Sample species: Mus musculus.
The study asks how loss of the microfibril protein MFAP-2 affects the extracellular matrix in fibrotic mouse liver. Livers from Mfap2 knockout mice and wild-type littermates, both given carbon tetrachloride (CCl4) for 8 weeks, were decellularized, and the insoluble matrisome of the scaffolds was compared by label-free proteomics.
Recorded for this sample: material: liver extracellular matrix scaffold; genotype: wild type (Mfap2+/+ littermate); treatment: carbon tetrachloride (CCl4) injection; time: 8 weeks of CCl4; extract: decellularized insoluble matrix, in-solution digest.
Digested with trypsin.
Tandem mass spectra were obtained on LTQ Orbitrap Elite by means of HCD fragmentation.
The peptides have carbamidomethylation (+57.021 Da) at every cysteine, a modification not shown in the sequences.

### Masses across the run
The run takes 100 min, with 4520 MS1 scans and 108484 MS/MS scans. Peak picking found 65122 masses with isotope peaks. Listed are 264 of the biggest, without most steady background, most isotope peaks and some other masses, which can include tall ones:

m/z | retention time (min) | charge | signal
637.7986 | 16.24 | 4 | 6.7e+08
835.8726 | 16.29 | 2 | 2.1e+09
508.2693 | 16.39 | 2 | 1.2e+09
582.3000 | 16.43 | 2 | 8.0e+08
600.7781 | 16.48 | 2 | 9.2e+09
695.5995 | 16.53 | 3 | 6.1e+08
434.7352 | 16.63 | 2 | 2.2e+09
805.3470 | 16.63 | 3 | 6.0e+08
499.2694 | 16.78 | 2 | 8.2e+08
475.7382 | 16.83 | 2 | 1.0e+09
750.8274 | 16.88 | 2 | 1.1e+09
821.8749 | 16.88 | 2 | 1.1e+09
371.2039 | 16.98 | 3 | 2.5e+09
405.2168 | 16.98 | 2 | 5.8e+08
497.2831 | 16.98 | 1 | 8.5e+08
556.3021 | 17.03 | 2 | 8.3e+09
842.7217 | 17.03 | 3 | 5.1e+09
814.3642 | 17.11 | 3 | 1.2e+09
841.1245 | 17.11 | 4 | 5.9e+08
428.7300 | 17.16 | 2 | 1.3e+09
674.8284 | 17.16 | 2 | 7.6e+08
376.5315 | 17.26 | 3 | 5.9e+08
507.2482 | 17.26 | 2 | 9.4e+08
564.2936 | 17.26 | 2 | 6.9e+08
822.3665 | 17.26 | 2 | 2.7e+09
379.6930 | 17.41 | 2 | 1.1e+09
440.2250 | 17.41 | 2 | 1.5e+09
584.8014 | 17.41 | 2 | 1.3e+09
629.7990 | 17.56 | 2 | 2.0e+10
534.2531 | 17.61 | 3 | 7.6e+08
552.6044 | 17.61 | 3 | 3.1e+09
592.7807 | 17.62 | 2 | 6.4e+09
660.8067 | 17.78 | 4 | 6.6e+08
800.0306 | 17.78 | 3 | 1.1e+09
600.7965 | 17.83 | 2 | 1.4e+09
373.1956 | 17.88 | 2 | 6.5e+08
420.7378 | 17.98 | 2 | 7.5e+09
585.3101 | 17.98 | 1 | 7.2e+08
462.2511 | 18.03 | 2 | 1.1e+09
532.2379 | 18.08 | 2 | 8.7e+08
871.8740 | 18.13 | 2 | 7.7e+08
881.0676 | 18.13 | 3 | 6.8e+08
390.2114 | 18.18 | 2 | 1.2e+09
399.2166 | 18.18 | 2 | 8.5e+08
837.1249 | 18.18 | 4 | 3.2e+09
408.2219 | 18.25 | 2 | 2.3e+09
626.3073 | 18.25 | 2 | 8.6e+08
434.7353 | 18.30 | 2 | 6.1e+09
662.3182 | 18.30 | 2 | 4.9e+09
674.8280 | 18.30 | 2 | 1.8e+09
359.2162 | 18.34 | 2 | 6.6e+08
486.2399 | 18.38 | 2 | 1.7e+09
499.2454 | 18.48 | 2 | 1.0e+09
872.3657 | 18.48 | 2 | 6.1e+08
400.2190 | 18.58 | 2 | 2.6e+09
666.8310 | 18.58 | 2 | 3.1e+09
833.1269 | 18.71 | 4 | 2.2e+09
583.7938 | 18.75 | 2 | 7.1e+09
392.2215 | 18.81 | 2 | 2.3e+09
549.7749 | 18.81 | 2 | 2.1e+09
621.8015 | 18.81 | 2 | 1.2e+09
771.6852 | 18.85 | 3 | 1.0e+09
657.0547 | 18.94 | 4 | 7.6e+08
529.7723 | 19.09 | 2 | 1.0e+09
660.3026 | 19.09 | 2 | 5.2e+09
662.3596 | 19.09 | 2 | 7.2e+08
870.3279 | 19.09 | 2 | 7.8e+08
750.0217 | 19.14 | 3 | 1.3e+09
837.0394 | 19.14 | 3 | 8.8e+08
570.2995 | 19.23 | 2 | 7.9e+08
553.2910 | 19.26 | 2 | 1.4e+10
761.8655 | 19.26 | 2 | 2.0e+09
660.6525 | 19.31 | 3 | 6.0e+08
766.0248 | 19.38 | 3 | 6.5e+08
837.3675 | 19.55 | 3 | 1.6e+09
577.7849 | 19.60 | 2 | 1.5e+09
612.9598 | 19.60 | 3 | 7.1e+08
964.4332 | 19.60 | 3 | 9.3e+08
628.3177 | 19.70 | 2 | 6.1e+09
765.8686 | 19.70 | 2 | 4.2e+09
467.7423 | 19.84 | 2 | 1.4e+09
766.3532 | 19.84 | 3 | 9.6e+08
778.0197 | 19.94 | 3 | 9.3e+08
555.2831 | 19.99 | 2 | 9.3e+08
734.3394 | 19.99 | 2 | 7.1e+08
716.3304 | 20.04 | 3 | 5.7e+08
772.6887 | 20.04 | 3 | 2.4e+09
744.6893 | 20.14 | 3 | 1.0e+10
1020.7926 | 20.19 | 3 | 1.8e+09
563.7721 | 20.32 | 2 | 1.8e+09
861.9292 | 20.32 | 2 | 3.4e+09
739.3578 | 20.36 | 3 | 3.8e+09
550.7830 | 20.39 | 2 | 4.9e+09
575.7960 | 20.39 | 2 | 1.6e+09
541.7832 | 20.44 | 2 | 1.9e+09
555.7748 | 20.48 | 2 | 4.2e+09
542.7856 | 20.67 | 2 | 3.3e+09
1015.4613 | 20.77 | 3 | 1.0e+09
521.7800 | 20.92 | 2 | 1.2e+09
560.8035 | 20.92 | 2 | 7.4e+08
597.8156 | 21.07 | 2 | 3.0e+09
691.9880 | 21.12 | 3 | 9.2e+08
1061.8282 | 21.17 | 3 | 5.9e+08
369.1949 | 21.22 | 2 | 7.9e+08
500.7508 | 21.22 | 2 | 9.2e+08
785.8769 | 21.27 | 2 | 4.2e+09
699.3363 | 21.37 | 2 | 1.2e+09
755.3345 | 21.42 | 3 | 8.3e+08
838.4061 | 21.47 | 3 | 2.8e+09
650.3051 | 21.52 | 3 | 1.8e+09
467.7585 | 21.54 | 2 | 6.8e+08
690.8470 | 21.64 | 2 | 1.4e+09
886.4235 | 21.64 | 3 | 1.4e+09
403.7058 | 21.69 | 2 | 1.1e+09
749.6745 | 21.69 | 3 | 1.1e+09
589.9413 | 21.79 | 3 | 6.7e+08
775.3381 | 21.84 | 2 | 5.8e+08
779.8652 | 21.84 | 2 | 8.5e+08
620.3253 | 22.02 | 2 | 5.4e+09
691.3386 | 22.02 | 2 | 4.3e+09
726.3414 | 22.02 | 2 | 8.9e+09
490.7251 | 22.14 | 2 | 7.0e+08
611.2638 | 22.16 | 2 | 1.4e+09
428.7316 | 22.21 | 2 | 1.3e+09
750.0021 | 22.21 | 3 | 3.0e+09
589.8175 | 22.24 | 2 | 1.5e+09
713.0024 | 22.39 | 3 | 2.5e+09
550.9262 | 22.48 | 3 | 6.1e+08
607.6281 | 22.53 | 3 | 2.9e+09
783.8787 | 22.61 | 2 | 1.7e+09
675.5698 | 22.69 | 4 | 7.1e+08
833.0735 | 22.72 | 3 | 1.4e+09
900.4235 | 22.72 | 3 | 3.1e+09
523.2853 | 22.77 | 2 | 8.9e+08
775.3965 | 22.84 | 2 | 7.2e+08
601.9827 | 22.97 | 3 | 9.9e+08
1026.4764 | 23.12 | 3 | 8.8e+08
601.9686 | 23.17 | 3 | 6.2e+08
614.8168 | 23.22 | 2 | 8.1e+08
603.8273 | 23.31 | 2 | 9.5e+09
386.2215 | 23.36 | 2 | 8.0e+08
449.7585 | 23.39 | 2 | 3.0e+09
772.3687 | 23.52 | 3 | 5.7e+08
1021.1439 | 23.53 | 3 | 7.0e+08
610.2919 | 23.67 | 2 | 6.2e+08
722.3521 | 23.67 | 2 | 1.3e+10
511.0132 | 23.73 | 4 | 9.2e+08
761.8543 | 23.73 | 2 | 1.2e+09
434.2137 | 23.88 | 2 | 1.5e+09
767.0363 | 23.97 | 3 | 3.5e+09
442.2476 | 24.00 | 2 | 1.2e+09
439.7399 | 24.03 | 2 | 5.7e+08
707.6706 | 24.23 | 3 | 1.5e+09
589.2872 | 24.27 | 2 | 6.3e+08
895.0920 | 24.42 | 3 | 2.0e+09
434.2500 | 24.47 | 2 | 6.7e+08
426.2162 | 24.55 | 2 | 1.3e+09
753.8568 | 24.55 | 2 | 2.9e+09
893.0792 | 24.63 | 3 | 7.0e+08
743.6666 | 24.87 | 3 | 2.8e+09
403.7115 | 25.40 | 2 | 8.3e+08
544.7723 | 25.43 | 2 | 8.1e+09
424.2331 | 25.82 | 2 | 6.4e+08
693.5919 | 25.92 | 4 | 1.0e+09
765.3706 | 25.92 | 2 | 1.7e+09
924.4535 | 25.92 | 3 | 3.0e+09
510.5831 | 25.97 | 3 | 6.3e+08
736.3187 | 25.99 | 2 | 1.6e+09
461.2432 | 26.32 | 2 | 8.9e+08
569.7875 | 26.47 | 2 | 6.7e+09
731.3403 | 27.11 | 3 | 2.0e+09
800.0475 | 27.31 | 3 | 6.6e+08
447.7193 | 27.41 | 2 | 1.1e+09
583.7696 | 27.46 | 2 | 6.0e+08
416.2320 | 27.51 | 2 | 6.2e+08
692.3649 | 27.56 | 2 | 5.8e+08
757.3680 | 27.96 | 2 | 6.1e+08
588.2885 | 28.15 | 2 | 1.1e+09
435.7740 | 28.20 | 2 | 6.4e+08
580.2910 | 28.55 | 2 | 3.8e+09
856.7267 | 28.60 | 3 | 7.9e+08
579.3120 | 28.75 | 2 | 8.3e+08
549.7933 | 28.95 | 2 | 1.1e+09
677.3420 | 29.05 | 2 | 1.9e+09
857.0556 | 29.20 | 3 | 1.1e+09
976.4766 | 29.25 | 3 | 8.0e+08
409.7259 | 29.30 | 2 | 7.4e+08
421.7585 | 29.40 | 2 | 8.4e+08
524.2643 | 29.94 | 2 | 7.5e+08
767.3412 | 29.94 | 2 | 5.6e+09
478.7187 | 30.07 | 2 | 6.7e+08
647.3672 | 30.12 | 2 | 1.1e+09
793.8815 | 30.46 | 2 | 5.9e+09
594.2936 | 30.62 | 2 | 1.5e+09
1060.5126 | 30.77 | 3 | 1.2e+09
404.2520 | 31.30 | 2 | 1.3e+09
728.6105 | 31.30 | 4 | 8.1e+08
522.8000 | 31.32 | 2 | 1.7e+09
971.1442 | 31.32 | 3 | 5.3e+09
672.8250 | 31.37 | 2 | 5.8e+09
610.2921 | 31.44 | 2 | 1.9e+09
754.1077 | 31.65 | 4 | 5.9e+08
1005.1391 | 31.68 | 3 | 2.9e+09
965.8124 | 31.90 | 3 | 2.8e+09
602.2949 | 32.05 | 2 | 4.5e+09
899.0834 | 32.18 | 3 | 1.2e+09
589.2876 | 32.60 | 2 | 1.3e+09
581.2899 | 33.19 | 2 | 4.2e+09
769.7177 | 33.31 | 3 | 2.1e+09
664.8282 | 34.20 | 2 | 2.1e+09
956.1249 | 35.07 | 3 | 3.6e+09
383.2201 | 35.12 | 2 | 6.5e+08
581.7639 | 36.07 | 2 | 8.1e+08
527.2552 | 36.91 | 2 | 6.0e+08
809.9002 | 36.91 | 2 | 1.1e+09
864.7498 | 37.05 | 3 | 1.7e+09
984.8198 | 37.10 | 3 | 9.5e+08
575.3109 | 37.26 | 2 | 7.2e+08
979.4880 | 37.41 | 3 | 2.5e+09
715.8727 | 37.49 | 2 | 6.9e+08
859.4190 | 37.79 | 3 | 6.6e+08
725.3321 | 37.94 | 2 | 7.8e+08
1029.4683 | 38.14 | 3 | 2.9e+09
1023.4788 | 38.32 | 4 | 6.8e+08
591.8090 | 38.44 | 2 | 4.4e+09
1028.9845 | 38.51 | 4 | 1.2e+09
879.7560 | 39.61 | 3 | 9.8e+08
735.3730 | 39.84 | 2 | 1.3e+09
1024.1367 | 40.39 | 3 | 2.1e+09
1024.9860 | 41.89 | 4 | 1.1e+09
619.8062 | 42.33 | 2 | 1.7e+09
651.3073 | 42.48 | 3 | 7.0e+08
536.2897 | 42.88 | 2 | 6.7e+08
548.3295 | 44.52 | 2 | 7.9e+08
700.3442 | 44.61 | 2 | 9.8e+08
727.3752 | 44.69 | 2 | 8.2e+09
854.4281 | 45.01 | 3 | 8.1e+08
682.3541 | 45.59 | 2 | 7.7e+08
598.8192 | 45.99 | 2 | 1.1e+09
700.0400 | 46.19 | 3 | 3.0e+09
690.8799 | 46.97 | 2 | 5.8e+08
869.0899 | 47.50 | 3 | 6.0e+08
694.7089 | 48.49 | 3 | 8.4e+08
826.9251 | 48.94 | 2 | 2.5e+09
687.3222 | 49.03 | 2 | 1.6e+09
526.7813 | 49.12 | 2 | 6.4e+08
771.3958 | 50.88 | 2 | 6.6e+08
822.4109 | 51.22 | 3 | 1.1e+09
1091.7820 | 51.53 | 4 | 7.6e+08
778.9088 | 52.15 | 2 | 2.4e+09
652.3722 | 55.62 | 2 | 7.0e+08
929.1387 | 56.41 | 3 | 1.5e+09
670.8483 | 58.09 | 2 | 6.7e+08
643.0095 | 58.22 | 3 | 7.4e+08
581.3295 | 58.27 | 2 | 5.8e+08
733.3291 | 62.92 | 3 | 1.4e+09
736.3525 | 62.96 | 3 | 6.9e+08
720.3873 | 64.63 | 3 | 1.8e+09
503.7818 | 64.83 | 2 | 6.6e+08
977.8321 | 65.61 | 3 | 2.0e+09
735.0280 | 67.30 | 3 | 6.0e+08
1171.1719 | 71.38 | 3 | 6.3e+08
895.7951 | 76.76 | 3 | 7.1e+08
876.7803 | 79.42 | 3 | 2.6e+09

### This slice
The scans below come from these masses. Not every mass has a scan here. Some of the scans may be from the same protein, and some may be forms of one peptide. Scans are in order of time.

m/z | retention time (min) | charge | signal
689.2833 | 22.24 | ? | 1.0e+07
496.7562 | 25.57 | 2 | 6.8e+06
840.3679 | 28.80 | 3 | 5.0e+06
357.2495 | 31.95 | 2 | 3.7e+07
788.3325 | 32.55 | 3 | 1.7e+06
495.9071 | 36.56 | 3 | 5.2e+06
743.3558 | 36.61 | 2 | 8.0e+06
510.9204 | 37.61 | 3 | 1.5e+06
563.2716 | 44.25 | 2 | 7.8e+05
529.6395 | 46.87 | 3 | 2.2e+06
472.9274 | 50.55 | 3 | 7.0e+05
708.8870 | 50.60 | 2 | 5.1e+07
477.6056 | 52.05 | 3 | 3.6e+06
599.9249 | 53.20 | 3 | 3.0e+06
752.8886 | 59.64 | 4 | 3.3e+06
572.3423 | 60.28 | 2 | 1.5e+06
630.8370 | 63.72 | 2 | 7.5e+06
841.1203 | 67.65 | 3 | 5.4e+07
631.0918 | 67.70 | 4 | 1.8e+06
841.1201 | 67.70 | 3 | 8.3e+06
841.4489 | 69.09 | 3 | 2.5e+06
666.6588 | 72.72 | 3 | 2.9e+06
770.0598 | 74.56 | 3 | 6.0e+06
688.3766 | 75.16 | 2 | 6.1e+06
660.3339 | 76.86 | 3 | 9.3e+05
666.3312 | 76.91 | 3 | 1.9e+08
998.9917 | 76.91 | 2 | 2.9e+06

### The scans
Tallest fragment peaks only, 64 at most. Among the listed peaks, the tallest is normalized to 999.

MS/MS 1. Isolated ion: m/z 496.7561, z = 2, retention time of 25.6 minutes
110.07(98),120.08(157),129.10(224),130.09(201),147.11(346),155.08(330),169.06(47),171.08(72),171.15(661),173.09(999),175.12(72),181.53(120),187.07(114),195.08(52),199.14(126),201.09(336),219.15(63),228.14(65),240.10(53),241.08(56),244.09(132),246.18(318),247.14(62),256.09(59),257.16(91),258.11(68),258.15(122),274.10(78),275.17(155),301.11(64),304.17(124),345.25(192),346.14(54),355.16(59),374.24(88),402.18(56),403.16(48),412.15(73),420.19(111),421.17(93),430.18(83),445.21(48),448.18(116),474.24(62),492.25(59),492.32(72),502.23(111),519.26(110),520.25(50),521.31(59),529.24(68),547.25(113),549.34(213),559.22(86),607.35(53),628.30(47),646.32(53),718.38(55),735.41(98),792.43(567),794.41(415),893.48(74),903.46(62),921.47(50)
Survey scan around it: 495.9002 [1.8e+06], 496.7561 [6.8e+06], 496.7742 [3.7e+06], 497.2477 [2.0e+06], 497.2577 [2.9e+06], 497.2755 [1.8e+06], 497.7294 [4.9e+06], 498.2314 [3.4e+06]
Peak assignments: y1+ (147.11), y2+ (246.18), y3+ (345.25), y4+ (492.32), y5+ (549.34), y5++ (275.17), y7+ (735.41), y8+ (792.43), y9+ (921.47), b2+ (201.09), b3+ (258.11), y1-H2O+ (129.10), y1-NH3+ (130.09), y7-NH3+ (718.38), y9-H2O+ (903.46), b3-H2O+ (240.10), a2+ (173.09), int(EG-H2O) (169.06), int(VV-CO) (171.15), int(EG) (187.07), int(VV) (199.14), int(FV-CO) (219.15), int(EGG) (244.09), int(FV) (247.14), int(GGEG) (301.11), int(GFV) (304.17), imm. F (120.08)
Peptide call: AEGGEGFVVK, very high
Protein: Heterogeneous nuclear ribonucleoprotein H (Hnrnph1, O35737)

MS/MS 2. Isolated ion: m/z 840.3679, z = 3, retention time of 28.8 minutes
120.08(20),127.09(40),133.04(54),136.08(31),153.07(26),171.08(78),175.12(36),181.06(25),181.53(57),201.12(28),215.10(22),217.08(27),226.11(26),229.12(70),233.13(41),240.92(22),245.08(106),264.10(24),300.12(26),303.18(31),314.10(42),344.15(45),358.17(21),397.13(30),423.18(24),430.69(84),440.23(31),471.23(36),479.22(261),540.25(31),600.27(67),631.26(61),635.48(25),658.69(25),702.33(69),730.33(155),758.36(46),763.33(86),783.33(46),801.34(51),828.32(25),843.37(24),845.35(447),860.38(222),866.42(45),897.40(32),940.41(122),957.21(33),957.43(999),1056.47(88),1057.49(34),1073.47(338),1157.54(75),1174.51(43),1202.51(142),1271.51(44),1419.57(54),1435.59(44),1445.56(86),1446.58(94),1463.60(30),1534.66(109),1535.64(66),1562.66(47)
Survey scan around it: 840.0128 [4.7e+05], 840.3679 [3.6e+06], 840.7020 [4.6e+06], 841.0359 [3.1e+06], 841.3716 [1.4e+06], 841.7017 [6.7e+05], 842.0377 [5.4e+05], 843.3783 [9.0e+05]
Peak assignments: y1+ (175.12), y2+ (303.18), y3+ (440.23), y4+ (600.27), y5+ (763.33), y6+ (860.38), y6++ (430.69), y7+ (957.43), y7++ (479.22), y9+ (1157.54), b4+ (471.23), b5+ (631.26), b6+ (730.33), b7+ (845.35), b7++ (423.18), b9+ (1073.47), b10+ (1202.51), b12+ (1463.60), b13+ (1562.66), y7-NH3+ (940.41), b7-NH3+ (828.32), b12-H2O+ (1445.56), a6+ (702.33), a10+ (1174.51), a12+ (1435.59), a13+ (1534.66), int(TV) (201.12), int(VD) (215.10), int(DE-CO) (217.08), int(DI) (229.12), int(DE) (245.08), int(DID) (344.15), int(PPY) (358.17), int(PPYCHQ) (783.33), imm. C(cam) (133.04), imm. Y (136.08), b12-H2O+ M+1 (1446.58)
Peptide call: RGEQCVDIDECTVPPYCHQR, very high
Protein: EGF-containing fibulin-like extracellular matrix protein 1 (Efemp1, Q8BPB5)

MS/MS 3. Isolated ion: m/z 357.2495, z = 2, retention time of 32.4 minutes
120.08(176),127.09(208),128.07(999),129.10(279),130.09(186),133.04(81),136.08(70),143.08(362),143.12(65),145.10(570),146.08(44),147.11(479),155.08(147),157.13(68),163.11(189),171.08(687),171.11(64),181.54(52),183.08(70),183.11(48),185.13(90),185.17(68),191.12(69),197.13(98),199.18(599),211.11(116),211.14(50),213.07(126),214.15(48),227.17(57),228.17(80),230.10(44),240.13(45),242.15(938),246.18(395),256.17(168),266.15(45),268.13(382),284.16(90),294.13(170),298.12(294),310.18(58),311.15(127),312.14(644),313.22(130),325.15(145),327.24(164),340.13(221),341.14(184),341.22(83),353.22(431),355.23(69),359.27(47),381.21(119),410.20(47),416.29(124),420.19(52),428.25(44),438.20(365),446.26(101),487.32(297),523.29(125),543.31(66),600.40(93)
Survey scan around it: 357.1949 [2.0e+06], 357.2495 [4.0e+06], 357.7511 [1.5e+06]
Peak assignments: y1+ (147.11), y2+ (246.18), y3+ (359.27), y4+ (416.29), y5+ (487.32), y6+ (600.40), b2+ (227.17), b4+ (355.23), y1-H2O+ (129.10), y1-NH3+ (130.09), y2-H2O+ (228.17), a2+ (199.18), a4+ (327.24)
Peptide call: IIAGLVK, very high
Protein: Flavin-containing monooxygenase 5 (Fmo5, P97872)

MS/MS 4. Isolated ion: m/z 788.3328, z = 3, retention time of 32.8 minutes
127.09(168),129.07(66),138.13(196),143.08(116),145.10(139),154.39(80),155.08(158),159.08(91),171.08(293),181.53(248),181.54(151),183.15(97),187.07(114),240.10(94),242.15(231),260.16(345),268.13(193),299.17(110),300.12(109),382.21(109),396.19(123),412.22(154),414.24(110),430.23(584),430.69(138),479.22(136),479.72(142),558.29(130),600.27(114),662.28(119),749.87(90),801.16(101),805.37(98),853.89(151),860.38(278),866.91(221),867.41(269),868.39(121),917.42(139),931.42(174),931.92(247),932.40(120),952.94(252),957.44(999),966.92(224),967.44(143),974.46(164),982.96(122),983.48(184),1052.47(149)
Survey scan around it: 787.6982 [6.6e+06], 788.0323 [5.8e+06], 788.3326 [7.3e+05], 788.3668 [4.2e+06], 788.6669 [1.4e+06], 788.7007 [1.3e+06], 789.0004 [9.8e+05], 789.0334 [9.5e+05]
Relative to scan 2, this peptide measures about 156.11 Da lighter. Recurring here: that scan's y4+, y6+, y6++, y7+ and y7++.
Peak assignments: y4+ (600.27), y6+ (860.38), y6++ (430.69), y7+ (957.44), y7++ (479.22), b2+ (187.07), a2+ (159.08), y7++ M+1 (479.72)
Peptide call: GEQCVDIDECTVPPYCHQR, low
Protein: EGF-containing fibulin-like extracellular matrix protein 1 (Efemp1, Q8BPB5), if the peptide is right

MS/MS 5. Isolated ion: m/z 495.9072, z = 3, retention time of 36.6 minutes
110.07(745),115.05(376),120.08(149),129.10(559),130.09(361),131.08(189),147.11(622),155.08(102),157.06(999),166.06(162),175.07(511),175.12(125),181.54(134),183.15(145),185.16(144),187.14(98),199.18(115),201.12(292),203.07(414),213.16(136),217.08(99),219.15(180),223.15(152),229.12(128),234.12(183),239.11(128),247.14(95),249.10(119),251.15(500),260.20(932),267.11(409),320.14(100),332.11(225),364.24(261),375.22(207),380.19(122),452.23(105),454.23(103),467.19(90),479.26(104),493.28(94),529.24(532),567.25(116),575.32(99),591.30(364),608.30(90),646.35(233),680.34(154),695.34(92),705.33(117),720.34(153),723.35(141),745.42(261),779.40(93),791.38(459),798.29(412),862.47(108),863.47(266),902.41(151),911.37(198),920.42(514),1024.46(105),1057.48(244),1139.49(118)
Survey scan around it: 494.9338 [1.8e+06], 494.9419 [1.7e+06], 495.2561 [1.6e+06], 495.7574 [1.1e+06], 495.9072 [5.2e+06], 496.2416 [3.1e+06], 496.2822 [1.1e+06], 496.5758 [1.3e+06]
Peak assignments: y1+ (147.11), y2+ (260.20), y3+ (375.22), y5+ (591.30), y6+ (720.34), y7+ (791.38), y8+ (920.42), y9+ (1057.48), y9++ (529.24), b2+ (203.07), b6+ (695.34), y1-H2O+ (129.10), y1-NH3+ (130.09), y8-H2O+ (902.41), a2+ (175.07), int(DI-CO) (201.12), int(ES) (217.08), int(LH-CO) (223.15), int(DI) (229.12), int(HE-CO) (239.11), int(HE-H2O) (249.10), int(LH) (251.15), int(HE) (267.11), int(SED) (332.11), int(ILH) (364.24), int(LHE) (380.19), int(HEAE) (467.19), int(ILHE) (493.28), imm. H (110.07)
Peptide call: SDILHEAESEDLK, very high
Protein: Enoyl-CoA hydratase domain-containing protein 3, mitochondrial (Echdc3, Q9D7J9)

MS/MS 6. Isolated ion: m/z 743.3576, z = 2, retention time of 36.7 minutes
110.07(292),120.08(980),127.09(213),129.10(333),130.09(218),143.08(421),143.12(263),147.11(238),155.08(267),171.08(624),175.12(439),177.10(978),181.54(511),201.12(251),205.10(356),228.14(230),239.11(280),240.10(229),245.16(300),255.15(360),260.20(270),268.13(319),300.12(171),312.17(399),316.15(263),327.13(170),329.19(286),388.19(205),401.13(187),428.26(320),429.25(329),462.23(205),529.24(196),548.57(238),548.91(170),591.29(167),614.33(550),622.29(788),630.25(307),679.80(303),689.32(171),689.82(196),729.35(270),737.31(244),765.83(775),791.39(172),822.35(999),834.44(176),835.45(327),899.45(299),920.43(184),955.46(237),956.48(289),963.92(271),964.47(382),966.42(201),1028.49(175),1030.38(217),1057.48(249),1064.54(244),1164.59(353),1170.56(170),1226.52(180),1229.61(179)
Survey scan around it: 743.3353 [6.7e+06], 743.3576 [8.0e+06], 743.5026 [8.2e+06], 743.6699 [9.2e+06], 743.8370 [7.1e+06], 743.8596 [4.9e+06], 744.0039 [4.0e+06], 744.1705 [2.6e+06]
Same neutral mass as scan 5, in a different charge state and at about the same time. Shared peaks include that scan's y1+, y2+, y7+, y8+, y9+ and y9++.
Peak assignments: y1+ (147.11), y2+ (260.20), y7+ (791.39), y8+ (920.43), y9+ (1057.48), y9++ (529.24), y10+ (1170.56), b3+ (316.15), b11+ (1226.52), y1-H2O+ (129.10), y1-NH3+ (130.09), imm. H (110.07)
Peptide call: SDILHEAESEDLK, high
Protein: Enoyl-CoA hydratase domain-containing protein 3, mitochondrial (Echdc3, Q9D7J9)

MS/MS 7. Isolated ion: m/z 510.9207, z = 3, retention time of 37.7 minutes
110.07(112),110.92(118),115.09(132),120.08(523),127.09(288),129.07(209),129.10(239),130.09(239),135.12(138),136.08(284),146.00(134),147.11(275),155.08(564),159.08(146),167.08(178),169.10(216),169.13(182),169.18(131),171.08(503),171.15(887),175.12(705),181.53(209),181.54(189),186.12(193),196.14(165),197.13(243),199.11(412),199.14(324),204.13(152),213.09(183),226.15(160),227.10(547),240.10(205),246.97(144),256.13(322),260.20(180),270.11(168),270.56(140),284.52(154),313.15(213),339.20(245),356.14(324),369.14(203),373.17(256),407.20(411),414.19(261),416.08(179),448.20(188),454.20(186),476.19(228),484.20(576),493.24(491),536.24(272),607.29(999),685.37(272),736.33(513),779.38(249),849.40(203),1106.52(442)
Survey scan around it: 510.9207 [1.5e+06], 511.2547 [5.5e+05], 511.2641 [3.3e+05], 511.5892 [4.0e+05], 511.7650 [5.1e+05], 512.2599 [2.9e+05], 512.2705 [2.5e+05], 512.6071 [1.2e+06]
Peak assignments: y1+ (175.12), y3+ (407.20), y4+ (536.24), y5+ (607.29), y6+ (736.33), y7+ (849.40), y9+ (1106.52), b2+ (199.14), a2+ (171.15), int(PEE) (356.14), int(PEEQ) (484.20)
Peptide call: VVPEEQLEAETMR, very high
Protein: Enoyl-CoA hydratase domain-containing protein 3, mitochondrial (Echdc3, Q9D7J9)

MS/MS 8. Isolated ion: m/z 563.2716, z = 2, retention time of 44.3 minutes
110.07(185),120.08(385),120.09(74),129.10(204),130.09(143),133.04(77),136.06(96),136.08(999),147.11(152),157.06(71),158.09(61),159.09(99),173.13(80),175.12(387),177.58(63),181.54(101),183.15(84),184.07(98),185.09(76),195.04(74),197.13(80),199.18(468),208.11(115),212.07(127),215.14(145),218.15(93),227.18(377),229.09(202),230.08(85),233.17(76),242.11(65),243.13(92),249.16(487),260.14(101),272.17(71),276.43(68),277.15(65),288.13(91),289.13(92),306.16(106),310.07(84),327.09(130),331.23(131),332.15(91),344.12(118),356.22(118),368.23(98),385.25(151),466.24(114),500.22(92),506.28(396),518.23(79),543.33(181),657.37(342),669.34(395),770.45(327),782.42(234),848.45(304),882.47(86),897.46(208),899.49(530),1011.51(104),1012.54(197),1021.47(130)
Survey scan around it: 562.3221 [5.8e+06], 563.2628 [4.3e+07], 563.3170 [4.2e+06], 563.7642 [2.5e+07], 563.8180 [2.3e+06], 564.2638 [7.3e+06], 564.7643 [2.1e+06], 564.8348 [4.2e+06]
Peak assignments: y1+ (175.12), y2+ (306.16), y4+ (506.28), y5+ (669.34), y6+ (782.42), y7+ (897.46), y8+ (1011.51), b2+ (229.09), b3+ (344.12), y1-NH3+ (158.09), y2-NH3+ (289.13), b2-NH3+ (212.07), b3-NH3+ (327.09), imm. Y (136.08)
Peptide call: NNDLYSIMR, very high
Protein: Aryl hydrocarbon receptor (Ahr, Q3U5D9)

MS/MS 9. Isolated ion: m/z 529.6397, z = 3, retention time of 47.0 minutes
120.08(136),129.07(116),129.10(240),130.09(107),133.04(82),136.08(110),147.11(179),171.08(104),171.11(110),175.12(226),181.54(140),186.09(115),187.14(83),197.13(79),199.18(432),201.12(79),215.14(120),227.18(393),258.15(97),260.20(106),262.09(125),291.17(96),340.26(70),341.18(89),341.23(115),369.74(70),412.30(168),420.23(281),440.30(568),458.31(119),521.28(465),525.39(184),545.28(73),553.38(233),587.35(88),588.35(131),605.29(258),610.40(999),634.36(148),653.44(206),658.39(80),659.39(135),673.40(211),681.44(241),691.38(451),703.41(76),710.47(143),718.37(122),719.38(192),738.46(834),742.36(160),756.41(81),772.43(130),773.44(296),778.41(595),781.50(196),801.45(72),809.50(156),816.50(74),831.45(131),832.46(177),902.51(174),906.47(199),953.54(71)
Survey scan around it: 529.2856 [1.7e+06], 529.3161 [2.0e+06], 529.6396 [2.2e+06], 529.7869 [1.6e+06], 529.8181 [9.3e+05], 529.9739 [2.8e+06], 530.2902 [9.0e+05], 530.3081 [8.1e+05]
Peak assignments: y1+ (147.11), y2+ (260.20), y3+ (420.23), y4+ (521.28), y5+ (634.36), y6+ (691.38), y7+ (778.41), y9+ (906.47), b3+ (341.23), b4+ (440.30), b5+ (553.38), b6+ (610.40), b7+ (681.44), b8+ (738.46), b8++ (369.74), b9+ (809.50), y1-H2O+ (129.10), y1-NH3+ (130.09), a4+ (412.30), a5+ (525.39), a7+ (653.44), a9+ (781.50), int(GA) (129.07), int(AV) (171.11), int(GAG) (186.09), int(LT-CO) (187.14), int(LT-H2O) (197.13), int(LT) (215.14), int(SGL) (258.15), int(TC) (262.09), imm. C(cam) (133.04)
Peptide call: RIAVIGAGASGLTCIK, very high
Protein: Flavin-containing monooxygenase 5 (Fmo5, P97872)
Probably mixed in: DGLNAEGLLR (2+, m/z 529.29): y1+ (175.12), y4+ (458.31), y5+ (587.35), y6+ (658.39), y7+ (772.43)

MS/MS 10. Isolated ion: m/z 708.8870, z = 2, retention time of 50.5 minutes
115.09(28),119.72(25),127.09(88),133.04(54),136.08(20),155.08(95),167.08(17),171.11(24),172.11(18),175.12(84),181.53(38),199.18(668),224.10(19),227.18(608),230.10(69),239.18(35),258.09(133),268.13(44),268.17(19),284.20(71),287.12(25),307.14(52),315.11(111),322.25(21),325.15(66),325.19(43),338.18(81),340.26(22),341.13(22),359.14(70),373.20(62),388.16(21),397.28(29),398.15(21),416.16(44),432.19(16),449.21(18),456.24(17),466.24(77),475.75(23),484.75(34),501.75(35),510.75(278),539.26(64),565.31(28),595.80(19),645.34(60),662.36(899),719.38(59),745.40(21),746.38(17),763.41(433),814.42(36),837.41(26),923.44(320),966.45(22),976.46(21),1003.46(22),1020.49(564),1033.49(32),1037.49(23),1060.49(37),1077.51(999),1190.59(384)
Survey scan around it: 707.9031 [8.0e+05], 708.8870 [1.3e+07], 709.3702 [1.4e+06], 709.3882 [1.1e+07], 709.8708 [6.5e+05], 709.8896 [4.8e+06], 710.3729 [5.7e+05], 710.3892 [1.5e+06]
Peak assignments: y1+ (175.12), y2+ (338.18), y3+ (466.24), y4+ (565.31), y5+ (662.36), y6+ (763.41), y7+ (923.44), y8+ (1020.49), y8++ (510.75), y9+ (1077.51), y9++ (539.26), y10+ (1190.59), y10++ (595.80), b2+ (227.18), b3+ (340.26), b4+ (397.28), y3-NH3+ (449.21), y5-NH3+ (645.34), y6-H2O+ (745.40), y6-NH3+ (746.38), y6-H2O++ (373.20), y8-NH3+ (1003.46), y8-H2O++ (501.75), y9-NH3+ (1060.49), b3-H2O+ (322.25), a2+ (199.18), int(GP-CO) (127.09), int(GP) (155.08), int(LG) (171.11), int(PC-CO) (230.10), int(PC) (258.09), int(LGP) (268.17), int(LLG) (284.20), int(GPC) (315.11), int(PVQ) (325.19), int(PCT-H2O) (341.13), int(PCT) (359.14), int(GPCT) (416.16), imm. C(cam) (133.04), imm. Y (136.08)
Peptide call: LLLGPCTPVQYR, very high
Protein: Flavin-containing monooxygenase 5 (Fmo5, P97872)

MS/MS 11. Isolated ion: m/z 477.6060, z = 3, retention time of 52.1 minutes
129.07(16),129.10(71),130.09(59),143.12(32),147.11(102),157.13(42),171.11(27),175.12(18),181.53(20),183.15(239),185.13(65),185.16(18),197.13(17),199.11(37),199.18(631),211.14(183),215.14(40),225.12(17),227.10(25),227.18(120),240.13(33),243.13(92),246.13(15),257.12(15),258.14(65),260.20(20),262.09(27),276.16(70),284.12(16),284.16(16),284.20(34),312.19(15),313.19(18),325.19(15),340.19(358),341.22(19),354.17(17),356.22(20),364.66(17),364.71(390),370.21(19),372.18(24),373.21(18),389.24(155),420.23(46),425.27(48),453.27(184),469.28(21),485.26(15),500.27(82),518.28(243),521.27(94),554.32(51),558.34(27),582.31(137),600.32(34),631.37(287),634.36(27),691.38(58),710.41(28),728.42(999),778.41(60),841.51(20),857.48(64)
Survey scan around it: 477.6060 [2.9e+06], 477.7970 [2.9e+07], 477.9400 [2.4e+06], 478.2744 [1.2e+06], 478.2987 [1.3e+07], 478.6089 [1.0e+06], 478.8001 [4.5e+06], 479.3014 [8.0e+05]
Compared with scan 9, the neutral mass is about 156.10 Da lighter. Shared peaks include scan 9's y1+, y2+, y3+, y4+, y5+, y6+ and y7+. Moved by the same mass: scan 9's b3+ to 185.13 (b2+ here), b4+ to 284.20 (b3+ here).
Peak assignments: y1+ (147.11), y2+ (260.20), y3+ (420.23), y4+ (521.27), y5+ (634.36), y6+ (691.38), y7+ (778.41), b2+ (185.13), b3+ (284.20), y1-H2O+ (129.10), y1-NH3+ (130.09), a2+ (157.13)
Peptide call: IAVIGAGASGLTCIK, high
Protein: Flavin-containing monooxygenase 5 (Fmo5, P97872)

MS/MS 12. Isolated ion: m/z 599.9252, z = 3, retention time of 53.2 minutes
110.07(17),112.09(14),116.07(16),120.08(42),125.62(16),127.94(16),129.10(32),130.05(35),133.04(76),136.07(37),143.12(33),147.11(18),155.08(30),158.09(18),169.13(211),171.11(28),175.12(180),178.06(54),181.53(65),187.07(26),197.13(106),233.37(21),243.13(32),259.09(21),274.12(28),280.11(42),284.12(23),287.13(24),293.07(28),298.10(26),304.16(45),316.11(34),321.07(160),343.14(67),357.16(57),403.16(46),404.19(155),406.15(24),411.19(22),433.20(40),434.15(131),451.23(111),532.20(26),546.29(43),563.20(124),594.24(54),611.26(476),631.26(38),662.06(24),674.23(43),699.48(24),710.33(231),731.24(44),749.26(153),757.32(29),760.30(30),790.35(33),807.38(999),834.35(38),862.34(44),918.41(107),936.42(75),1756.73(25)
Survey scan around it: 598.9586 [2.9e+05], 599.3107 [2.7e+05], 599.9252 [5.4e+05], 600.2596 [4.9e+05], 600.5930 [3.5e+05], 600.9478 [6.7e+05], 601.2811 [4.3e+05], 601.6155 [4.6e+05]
Peak assignments: y1+ (175.12), y2+ (304.16), y3+ (451.23), y4+ (611.26), y5+ (710.33), y6+ (807.38), y6++ (404.19), y7+ (936.42), b2+ (321.07), b3+ (434.15), b4+ (563.20), b6+ (749.26), b7+ (862.34), y1-NH3+ (158.09), y2-NH3+ (287.13), y4-NH3+ (594.24), y6-NH3+ (790.35), y7-H2O+ (918.41), b5-H2O+ (674.23), b6-H2O+ (731.24), a1+ (133.04), a2+ (293.07), a7+ (834.35), int(GL-CO) (143.12), int(PV-CO) (169.13), int(GL) (171.11), int(EG) (187.07), int(PV) (197.13), int(LE) (243.13), int(EE) (259.09), int(CL) (274.12), int(EEG-H2O) (298.10), int(EEG) (316.11), int(PVC) (357.16), int(CLE) (403.16), int(CLEE) (532.20), imm. R-NH3 (112.09), imm. F (120.08)
Peptide call: CCLEEGLEPVCFER, very high
Protein: Flavin-containing monooxygenase 5 (Fmo5, P97872)

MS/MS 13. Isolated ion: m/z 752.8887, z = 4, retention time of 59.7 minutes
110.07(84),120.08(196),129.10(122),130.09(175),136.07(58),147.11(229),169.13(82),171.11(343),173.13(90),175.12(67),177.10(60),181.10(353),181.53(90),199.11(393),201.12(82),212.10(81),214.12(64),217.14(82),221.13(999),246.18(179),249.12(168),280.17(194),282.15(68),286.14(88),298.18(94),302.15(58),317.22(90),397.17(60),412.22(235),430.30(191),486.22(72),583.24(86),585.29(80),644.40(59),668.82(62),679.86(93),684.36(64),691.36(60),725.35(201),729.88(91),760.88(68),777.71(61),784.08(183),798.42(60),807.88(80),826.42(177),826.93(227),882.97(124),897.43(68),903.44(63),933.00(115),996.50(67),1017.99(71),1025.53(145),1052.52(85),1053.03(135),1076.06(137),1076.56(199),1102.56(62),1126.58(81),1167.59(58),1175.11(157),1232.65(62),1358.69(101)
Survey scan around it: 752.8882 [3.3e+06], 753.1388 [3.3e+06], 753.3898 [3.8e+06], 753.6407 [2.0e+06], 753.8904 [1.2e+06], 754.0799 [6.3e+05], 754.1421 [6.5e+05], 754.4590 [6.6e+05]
Peak assignments: y1+ (147.11), y2+ (246.18), y3+ (317.22), y4+ (430.30), y6+ (644.40), y13+ (1358.69), y13++ (679.86), y16++ (826.42), y17++ (882.97), y20++ (1025.53), y21++ (1076.06), y22++ (1126.58), y23++ (1175.11), b2+ (249.12), y1-H2O+ (129.10), y1-NH3+ (130.09), a2+ (221.13), int(PTV-H2O) (280.17), int(GEV) (286.14), int(PTV) (298.18), int(PTVN) (412.22), int(PTTGE) (486.22), int(PTTGEV) (585.29), imm. H (110.07), imm. F (120.08), y16++ M+1 (826.93), y21++ M+1 (1076.56)
Peptide call: TFPTVNPTTGEVIGHVAEGDRADVDLAVK, high
Protein: Aldehyde dehydrogenase X, mitochondrial (Aldh1b1, Q9CZS1)

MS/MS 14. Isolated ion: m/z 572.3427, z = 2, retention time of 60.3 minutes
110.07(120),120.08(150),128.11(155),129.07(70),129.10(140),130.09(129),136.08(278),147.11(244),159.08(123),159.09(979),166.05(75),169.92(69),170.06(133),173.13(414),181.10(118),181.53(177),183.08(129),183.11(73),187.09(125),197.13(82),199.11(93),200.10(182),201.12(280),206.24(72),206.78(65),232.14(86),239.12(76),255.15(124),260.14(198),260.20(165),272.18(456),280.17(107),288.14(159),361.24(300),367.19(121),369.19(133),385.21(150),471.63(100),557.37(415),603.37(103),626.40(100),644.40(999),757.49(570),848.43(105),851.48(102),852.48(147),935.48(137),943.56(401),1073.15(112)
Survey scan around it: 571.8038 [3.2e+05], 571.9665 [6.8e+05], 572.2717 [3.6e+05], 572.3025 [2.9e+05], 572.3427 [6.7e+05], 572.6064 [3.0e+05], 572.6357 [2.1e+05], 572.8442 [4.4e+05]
Peak assignments: y1+ (147.11), y2+ (260.20), y3+ (361.24), y5+ (557.37), y6+ (644.40), y7+ (757.49), y8+ (943.56), b2+ (201.12), y1-H2O+ (129.10), y1-NH3+ (130.09), b2-H2O+ (183.11), b3-H2O+ (369.19), a2+ (173.13), int(PV) (197.13), int(TW-CO) (260.14), int(TW) (288.14), int(SPVT) (385.21), imm. W (159.09)
Peptide call: VTWISPVTLK, very high
Protein: Aldehyde oxidase 1 (Aox1, O54754)

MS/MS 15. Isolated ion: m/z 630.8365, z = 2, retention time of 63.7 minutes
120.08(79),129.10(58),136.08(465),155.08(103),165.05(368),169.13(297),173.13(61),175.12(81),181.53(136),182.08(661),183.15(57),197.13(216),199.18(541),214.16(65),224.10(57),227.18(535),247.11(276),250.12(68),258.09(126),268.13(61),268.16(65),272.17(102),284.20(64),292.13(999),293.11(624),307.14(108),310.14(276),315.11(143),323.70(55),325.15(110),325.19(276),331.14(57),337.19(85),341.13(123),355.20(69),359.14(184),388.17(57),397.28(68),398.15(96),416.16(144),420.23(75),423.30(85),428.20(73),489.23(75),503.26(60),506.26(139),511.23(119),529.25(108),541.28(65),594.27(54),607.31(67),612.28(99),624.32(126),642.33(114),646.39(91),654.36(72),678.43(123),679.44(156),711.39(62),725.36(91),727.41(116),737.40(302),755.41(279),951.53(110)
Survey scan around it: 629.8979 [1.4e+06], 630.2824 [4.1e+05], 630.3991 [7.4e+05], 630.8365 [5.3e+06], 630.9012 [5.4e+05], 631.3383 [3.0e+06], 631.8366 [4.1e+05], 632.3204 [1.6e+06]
Against scan 10, this peptide measures about 156.10 Da lighter. Shared peaks include scan 10's b2+ and b4+. Shifted by that mass: that scan's y2+ to 182.08 (y1+ here), y3+ to 310.14 (y2+ here), y5+ to 506.26 (y4+ here), y6+ to 607.31 (y5+ here).
Peak assignments: y1+ (182.08), y2+ (310.14), y4+ (506.26), y5+ (607.31), b2+ (227.18), b4+ (397.28), b6+ (654.36), b7+ (755.41), b9+ (951.53), y2-H2O+ (292.13), y2-NH3+ (293.11), y4-NH3+ (489.23), b7-H2O+ (737.40), a2+ (199.18), a7+ (727.41), int(LGP) (268.16), int(LLG) (284.20), int(GPC) (315.11), int(PVQ) (325.19), int(PCT-H2O) (341.13), int(PCT) (359.14), int(GPCT) (416.16), int(LGPC) (428.20), imm. Y (136.08)
Peptide call: LLLGPCTPVQY, very high
Protein: Flavin-containing monooxygenase 5 (Fmo5, P97872)

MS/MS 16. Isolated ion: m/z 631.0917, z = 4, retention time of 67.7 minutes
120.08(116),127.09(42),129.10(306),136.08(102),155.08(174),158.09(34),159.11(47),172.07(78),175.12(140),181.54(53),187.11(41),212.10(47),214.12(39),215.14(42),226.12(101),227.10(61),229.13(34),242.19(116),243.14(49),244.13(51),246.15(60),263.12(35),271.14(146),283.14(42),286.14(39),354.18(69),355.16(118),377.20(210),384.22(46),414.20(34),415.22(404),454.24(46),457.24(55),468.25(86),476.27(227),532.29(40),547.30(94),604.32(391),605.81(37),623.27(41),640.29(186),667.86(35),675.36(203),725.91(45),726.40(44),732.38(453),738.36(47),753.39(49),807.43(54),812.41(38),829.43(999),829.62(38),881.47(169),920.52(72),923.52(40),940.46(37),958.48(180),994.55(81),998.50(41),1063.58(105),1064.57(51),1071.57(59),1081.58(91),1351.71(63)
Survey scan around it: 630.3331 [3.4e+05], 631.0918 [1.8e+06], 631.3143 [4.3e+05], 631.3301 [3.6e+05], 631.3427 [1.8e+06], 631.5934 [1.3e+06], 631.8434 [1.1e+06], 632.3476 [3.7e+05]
Peak assignments: y1+ (175.12), y2+ (246.15), y3+ (377.20), y4+ (476.27), y5+ (547.30), y6+ (604.32), y7+ (675.36), y8+ (732.38), y9+ (829.43), y9++ (415.22), y10+ (958.48), y11+ (1071.57), b2+ (242.19), b8+ (881.47), b9+ (994.55), b10+ (1081.58), b13+ (1351.71), b14++ (725.91), y1-NH3+ (158.09), y2-NH3+ (229.13), y9-NH3+ (812.41), y10-H2O+ (940.46), b10-H2O+ (1063.58), b10-NH3+ (1064.57), b10-H2O++ (532.29), int(PG-CO) (127.09), int(PG) (155.08), int(SV-CO) (159.11), int(GN) (172.07), int(SV) (187.11), int(NV) (214.12), int(PGA) (226.12), int(PE) (227.10), int(SVG) (244.13), int(VGN) (271.14), int(PGAG) (283.14), int(LGD) (286.14), int(PGAGA) (354.18), int(PEQ) (355.16), int(GNVL) (384.22), int(QLGD) (414.20), int(PEQL) (468.25), int(PEQLGD) (640.29)
Peptide call: LKPEQLGDISVGNVLEPGAGAVMAR, very high
Protein: 3-ketoacyl-CoA thiolase A, peroxisomal (Acaa1a, Q921H8)

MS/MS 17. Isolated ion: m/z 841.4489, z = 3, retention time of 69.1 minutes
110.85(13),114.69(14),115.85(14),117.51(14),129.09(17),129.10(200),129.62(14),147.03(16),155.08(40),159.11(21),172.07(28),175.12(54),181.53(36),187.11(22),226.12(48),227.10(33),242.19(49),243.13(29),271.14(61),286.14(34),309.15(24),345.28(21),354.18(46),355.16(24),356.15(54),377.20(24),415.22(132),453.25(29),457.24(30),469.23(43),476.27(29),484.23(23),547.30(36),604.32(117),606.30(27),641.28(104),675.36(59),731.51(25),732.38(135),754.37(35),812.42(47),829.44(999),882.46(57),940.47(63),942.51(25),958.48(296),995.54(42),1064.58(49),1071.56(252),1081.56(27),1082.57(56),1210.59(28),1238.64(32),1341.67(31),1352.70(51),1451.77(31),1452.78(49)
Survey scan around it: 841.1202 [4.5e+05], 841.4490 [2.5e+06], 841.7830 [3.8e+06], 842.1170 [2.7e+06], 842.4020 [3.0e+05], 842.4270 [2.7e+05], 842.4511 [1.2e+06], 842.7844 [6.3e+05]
Compared with scan 16, this peptide measures about 0.99 Da heavier. The peaks in common include that scan's y5+, y6+, y7+, y8+, y9+, y9++, y10+ and y11+. Moved by the same mass: that scan's b8+ to 882.46, b9+ to 995.54, b10+ to 1082.57, b13+ to 1352.70.
Peak assignments: y1+ (175.12), y3+ (377.20), y4+ (476.27), y5+ (547.30), y6+ (604.32), y7+ (675.36), y8+ (732.38), y9+ (829.44), y9++ (415.22), y10+ (958.48), y11+ (1071.56), b2+ (242.19), b8+ (882.46), b9+ (995.54), b10+ (1082.57), b13+ (1352.70), b14+ (1451.77), y9-NH3+ (812.42), y10-H2O+ (940.47), int(PG) (155.08), int(SV-CO) (159.11), int(GN) (172.07), int(SV) (187.11), int(PGA) (226.12), int(PE) (227.10), int(Q(deam)L) (243.13), int(VGN) (271.14), int(LGD) (286.14), int(PGAGA) (354.18), int(EPGA) (355.16), int(PEQ(deam)) (356.15), int(PGAGAV) (453.25), int(PEQ(deam)L) (469.23), int(PEQ(deam)LGD) (641.28), b14+ M+1 (1452.78)
Peptide call: LKPEQ(deam)LGDISVGNVLEPGAGAVMAR, high
Protein: 3-ketoacyl-CoA thiolase A, peroxisomal (Acaa1a, Q921H8)

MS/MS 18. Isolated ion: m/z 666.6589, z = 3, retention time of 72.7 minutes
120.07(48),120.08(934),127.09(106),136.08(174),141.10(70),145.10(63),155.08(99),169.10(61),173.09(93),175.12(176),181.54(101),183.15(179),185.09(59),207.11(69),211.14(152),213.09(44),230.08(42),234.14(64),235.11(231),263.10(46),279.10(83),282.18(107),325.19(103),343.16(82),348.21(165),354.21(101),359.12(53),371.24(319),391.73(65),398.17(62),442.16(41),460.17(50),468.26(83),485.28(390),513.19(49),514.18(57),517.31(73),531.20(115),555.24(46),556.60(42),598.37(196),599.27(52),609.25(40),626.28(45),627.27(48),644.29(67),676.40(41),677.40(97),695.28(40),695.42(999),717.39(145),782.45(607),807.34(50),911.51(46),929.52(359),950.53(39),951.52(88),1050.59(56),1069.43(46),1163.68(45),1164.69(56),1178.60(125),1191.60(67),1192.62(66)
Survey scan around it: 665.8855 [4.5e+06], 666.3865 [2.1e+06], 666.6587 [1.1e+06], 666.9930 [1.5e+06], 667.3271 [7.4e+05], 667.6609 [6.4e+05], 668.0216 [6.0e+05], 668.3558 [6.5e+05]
Peak assignments: y1+ (175.12), y3+ (371.24), y4+ (485.28), y5+ (598.37), y6+ (695.42), y6++ (348.21), y7+ (782.45), y7++ (391.73), y8+ (929.52), b2+ (173.09), b5+ (531.20), b6+ (644.29), y3-NH3+ (354.21), y4-NH3+ (468.26), y8-H2O+ (911.51), b2-H2O+ (155.08), b4-H2O+ (398.17), b5-H2O+ (513.19), b5-NH3+ (514.18), b6-H2O+ (626.28), a2+ (145.10), int(PL-CO) (183.15), int(SP) (185.09), int(FS-CO) (207.11), int(PL) (211.14), int(ND) (230.08), int(FS) (235.11), int(N(deam)F) (263.10), int(YN(deam)) (279.10), int(PLN) (325.19), int(NDI) (343.16), int(END) (359.12), int(TEND) (460.17), imm. F (120.08), imm. Y (136.08)
Peptide call: ATENDIYN(deam)FFSPLNPVR, high
Protein: Heterogeneous nuclear ribonucleoprotein H (Hnrnph1, O35737) (or a close relative)

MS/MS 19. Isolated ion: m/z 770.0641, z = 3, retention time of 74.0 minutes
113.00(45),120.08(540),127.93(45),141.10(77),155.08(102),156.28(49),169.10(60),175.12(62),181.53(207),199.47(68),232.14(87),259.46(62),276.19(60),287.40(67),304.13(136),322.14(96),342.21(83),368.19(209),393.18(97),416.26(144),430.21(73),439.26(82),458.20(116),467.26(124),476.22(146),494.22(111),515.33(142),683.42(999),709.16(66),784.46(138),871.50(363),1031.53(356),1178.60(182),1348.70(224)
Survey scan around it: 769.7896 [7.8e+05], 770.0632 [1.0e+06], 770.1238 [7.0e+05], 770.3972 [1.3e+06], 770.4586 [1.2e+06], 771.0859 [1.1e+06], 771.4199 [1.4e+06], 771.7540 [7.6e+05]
Peak assignments: y1+ (175.12), y2+ (232.14), y4+ (416.26), y5+ (515.33), y7+ (683.42), y7++ (342.21), y9+ (871.50), y10+ (1031.53), y11+ (1178.60), y13+ (1348.70), b3+ (322.14), b4+ (393.18), b5+ (494.22), b3-H2O+ (304.13), b5-H2O+ (476.22), int(PA-CO) (141.10), int(PG) (155.08), int(PA) (169.10), int(PGVN) (368.19), int(PGVNV) (467.26), imm. F (120.08)
Peptide call: SSFATPGVNVGLFCSTPAVALGR, very high
Protein: Enoyl-CoA hydratase domain-containing protein 3, mitochondrial (Echdc3, Q9D7J9)

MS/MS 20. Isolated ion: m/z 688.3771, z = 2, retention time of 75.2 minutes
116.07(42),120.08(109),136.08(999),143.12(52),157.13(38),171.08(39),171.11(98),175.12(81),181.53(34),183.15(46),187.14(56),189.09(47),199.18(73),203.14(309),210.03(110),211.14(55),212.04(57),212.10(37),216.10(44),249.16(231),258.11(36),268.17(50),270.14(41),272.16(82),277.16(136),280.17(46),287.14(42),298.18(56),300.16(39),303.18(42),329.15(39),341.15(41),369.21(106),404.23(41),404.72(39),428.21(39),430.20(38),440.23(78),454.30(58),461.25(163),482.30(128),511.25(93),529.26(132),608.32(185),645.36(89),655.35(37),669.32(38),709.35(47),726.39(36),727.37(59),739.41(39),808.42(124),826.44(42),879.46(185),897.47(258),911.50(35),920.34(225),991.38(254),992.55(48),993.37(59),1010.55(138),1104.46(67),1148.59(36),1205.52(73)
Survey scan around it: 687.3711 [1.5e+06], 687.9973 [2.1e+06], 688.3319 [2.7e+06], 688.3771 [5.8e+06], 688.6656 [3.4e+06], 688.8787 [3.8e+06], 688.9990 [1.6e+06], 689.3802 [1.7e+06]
Peak assignments: y2+ (203.14), b2+ (171.11), b3+ (300.16), b4+ (428.21), b5+ (529.26), b7+ (739.41), b8+ (826.44), b9+ (897.47), b10+ (1010.55), b5-H2O+ (511.25), b8-H2O+ (808.42), b9-H2O+ (879.46), b10-H2O+ (992.55), a2+ (143.12), a3+ (272.16), int(PL-CO) (183.15), int(PL) (211.14), int(LY-CO) (249.16), int(EQ) (258.11), int(LY) (277.16), int(PLS-H2O) (280.17), int(PLS) (298.18), int(AEQ) (329.15), int(PLSA) (369.21), int(AEQT) (430.20), int(PLSAL) (482.30), int(PLSALY) (645.36), imm. Y (136.08)
Peptide call: VAEQTPLSALYLA, very high
Protein: Aldehyde dehydrogenase X, mitochondrial (Aldh1b1, Q9CZS1)

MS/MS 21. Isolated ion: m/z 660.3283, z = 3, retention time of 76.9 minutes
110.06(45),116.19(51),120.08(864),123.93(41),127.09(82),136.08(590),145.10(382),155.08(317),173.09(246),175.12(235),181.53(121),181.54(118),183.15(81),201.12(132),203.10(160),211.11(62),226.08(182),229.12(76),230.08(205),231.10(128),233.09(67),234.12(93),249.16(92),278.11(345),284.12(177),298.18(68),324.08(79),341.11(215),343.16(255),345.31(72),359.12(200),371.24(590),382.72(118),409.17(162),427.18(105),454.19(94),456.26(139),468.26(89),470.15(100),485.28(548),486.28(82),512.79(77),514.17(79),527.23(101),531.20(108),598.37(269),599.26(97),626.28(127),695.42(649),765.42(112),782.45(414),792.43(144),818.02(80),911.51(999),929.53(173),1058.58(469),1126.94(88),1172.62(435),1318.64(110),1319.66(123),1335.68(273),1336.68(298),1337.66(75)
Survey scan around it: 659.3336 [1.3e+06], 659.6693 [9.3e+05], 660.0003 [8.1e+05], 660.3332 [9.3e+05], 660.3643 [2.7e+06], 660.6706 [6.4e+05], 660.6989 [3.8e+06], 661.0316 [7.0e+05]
Peak assignments: no assignments
Peptide call: no peptide assigned

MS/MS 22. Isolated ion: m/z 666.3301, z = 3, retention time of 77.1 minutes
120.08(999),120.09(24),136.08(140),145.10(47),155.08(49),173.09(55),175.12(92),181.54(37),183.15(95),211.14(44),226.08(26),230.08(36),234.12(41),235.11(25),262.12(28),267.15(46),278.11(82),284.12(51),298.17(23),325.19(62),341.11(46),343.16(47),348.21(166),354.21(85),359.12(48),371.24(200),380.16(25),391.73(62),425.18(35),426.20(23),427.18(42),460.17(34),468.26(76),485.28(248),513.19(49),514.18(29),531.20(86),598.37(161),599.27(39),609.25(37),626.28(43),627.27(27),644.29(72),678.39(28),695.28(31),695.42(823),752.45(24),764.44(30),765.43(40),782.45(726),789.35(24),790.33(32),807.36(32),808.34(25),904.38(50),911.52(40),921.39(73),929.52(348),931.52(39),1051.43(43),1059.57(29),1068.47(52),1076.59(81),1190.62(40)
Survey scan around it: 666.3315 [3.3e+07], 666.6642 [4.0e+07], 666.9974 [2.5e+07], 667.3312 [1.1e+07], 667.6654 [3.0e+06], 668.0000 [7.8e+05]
Compared with scan 18, the neutral mass is about 0.99 Da lighter. Recurring here: that scan's y3+, y4+, y5+, y6+, y6++, y7+, y7++ and y8+.
Peak assignments: y1+ (175.12), y3+ (371.24), y4+ (485.28), y5+ (598.37), y6+ (695.42), y6++ (348.21), y7+ (782.45), y7++ (391.73), y8+ (929.52), y9+ (1076.59), y10+ (1190.62), b2+ (173.09), b5+ (531.20), b6+ (644.29), b7+ (807.36), b8+ (921.39), b9+ (1068.47), y3-NH3+ (354.21), y4-NH3+ (468.26), y6-NH3+ (678.39), y7-H2O+ (764.44), y7-NH3+ (765.43), y8-H2O+ (911.52), y9-NH3+ (1059.57), b2-H2O+ (155.08), b3-H2O+ (284.12), b5-H2O+ (513.19), b5-NH3+ (514.18), b6-H2O+ (626.28), b7-H2O+ (789.35), b7-NH3+ (790.33), b9-NH3+ (1051.43), a2+ (145.10), int(PL-CO) (183.15), int(PL) (211.14), int(ND) (230.08), int(NF-CO) (234.12), int(FS) (235.11), int(NF) (262.12), int(YN) (278.11), int(SPL) (298.17), int(PLN) (325.19), int(END-H2O) (341.11), int(NDI) (343.16), int(END) (359.12), int(YNF) (425.18), int(TEND) (460.17), imm. F (120.08), imm. Y (136.08)
Peptide call: ATENDIYNFFSPLNPVR, very high
Protein: Heterogeneous nuclear ribonucleoprotein H (Hnrnph1, O35737) (or a close relative)

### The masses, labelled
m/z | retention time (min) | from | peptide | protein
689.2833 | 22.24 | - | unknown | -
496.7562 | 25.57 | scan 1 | AEGGEGFVVK | Hnrnph1
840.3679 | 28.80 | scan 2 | RGEQCVDIDECTVPPYCHQR | Efemp1
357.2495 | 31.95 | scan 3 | IIAGLVK | Fmo5
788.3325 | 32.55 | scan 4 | GEQCVDIDECTVPPYCHQR (uncertain) | Efemp1, if the peptide is right
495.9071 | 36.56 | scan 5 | SDILHEAESEDLK | Echdc3
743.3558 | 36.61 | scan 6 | SDILHEAESEDLK | Echdc3
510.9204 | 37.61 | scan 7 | VVPEEQLEAETMR | Echdc3
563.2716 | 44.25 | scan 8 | NNDLYSIMR | Ahr
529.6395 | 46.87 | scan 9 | RIAVIGAGASGLTCIK | Fmo5
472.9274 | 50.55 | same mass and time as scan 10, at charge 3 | LLLGPCTPVQYR | Fmo5
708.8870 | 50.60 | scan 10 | LLLGPCTPVQYR | Fmo5
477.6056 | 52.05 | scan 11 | IAVIGAGASGLTCIK | Fmo5
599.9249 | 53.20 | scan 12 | CCLEEGLEPVCFER | Fmo5
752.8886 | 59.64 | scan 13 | TFPTVNPTTGEVIGHVAEGDRADVDLAVK | Aldh1b1
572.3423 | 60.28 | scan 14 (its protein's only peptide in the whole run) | VTWISPVTLK | Aox1 (rests on one peptide)
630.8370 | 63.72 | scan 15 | LLLGPCTPVQY | Fmo5
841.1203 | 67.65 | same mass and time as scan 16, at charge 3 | LKPEQLGDISVGNVLEPGAGAVMAR | Acaa1a
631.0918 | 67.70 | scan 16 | LKPEQLGDISVGNVLEPGAGAVMAR | Acaa1a
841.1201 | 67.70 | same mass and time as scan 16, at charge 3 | LKPEQLGDISVGNVLEPGAGAVMAR | Acaa1a
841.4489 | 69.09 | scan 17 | LKPEQ(deam)LGDISVGNVLEPGAGAVMAR | Acaa1a
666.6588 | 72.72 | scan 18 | ATENDIYN(deam)FFSPLNPVR | Hnrnph1 (or a close relative)
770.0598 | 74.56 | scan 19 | SSFATPGVNVGLFCSTPAVALGR | Echdc3
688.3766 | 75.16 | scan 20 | VAEQTPLSALYLA | Aldh1b1
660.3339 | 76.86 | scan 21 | unknown | -
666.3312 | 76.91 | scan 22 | ATENDIYNFFSPLNPVR | Hnrnph1 (or a close relative)
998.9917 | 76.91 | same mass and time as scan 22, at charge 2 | ATENDIYNFFSPLNPVR | Hnrnph1 (or a close relative)

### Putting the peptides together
- Scans 1, 18 and 22: 2 peptides of Heterogeneous nuclear ribonucleoprotein H (Hnrnph1, O35737). These scans cover residues 5-14 and 300-316 of its 449 residues. 1 of the peptides could also come from a close relative.
- Scans 3, 9, 10, 11, 12 and 15: 6 peptides of Flavin-containing monooxygenase 5 (Fmo5, P97872). These scans cover residues 5-34, 293-299 and 463-474 of its 533 residues.
- Scans 5, 6, 7 and 19: 3 peptides of Enoyl-CoA hydratase domain-containing protein 3, mitochondrial (Echdc3, Q9D7J9). These scans cover residues 80-92, 170-192 and 223-235 of its 300 residues.
- Scans 13 and 20: 2 peptides of Aldehyde dehydrogenase X, mitochondrial (Aldh1b1, Q9CZS1). These scans cover residues 55-83 and 212-224 of its 519 residues.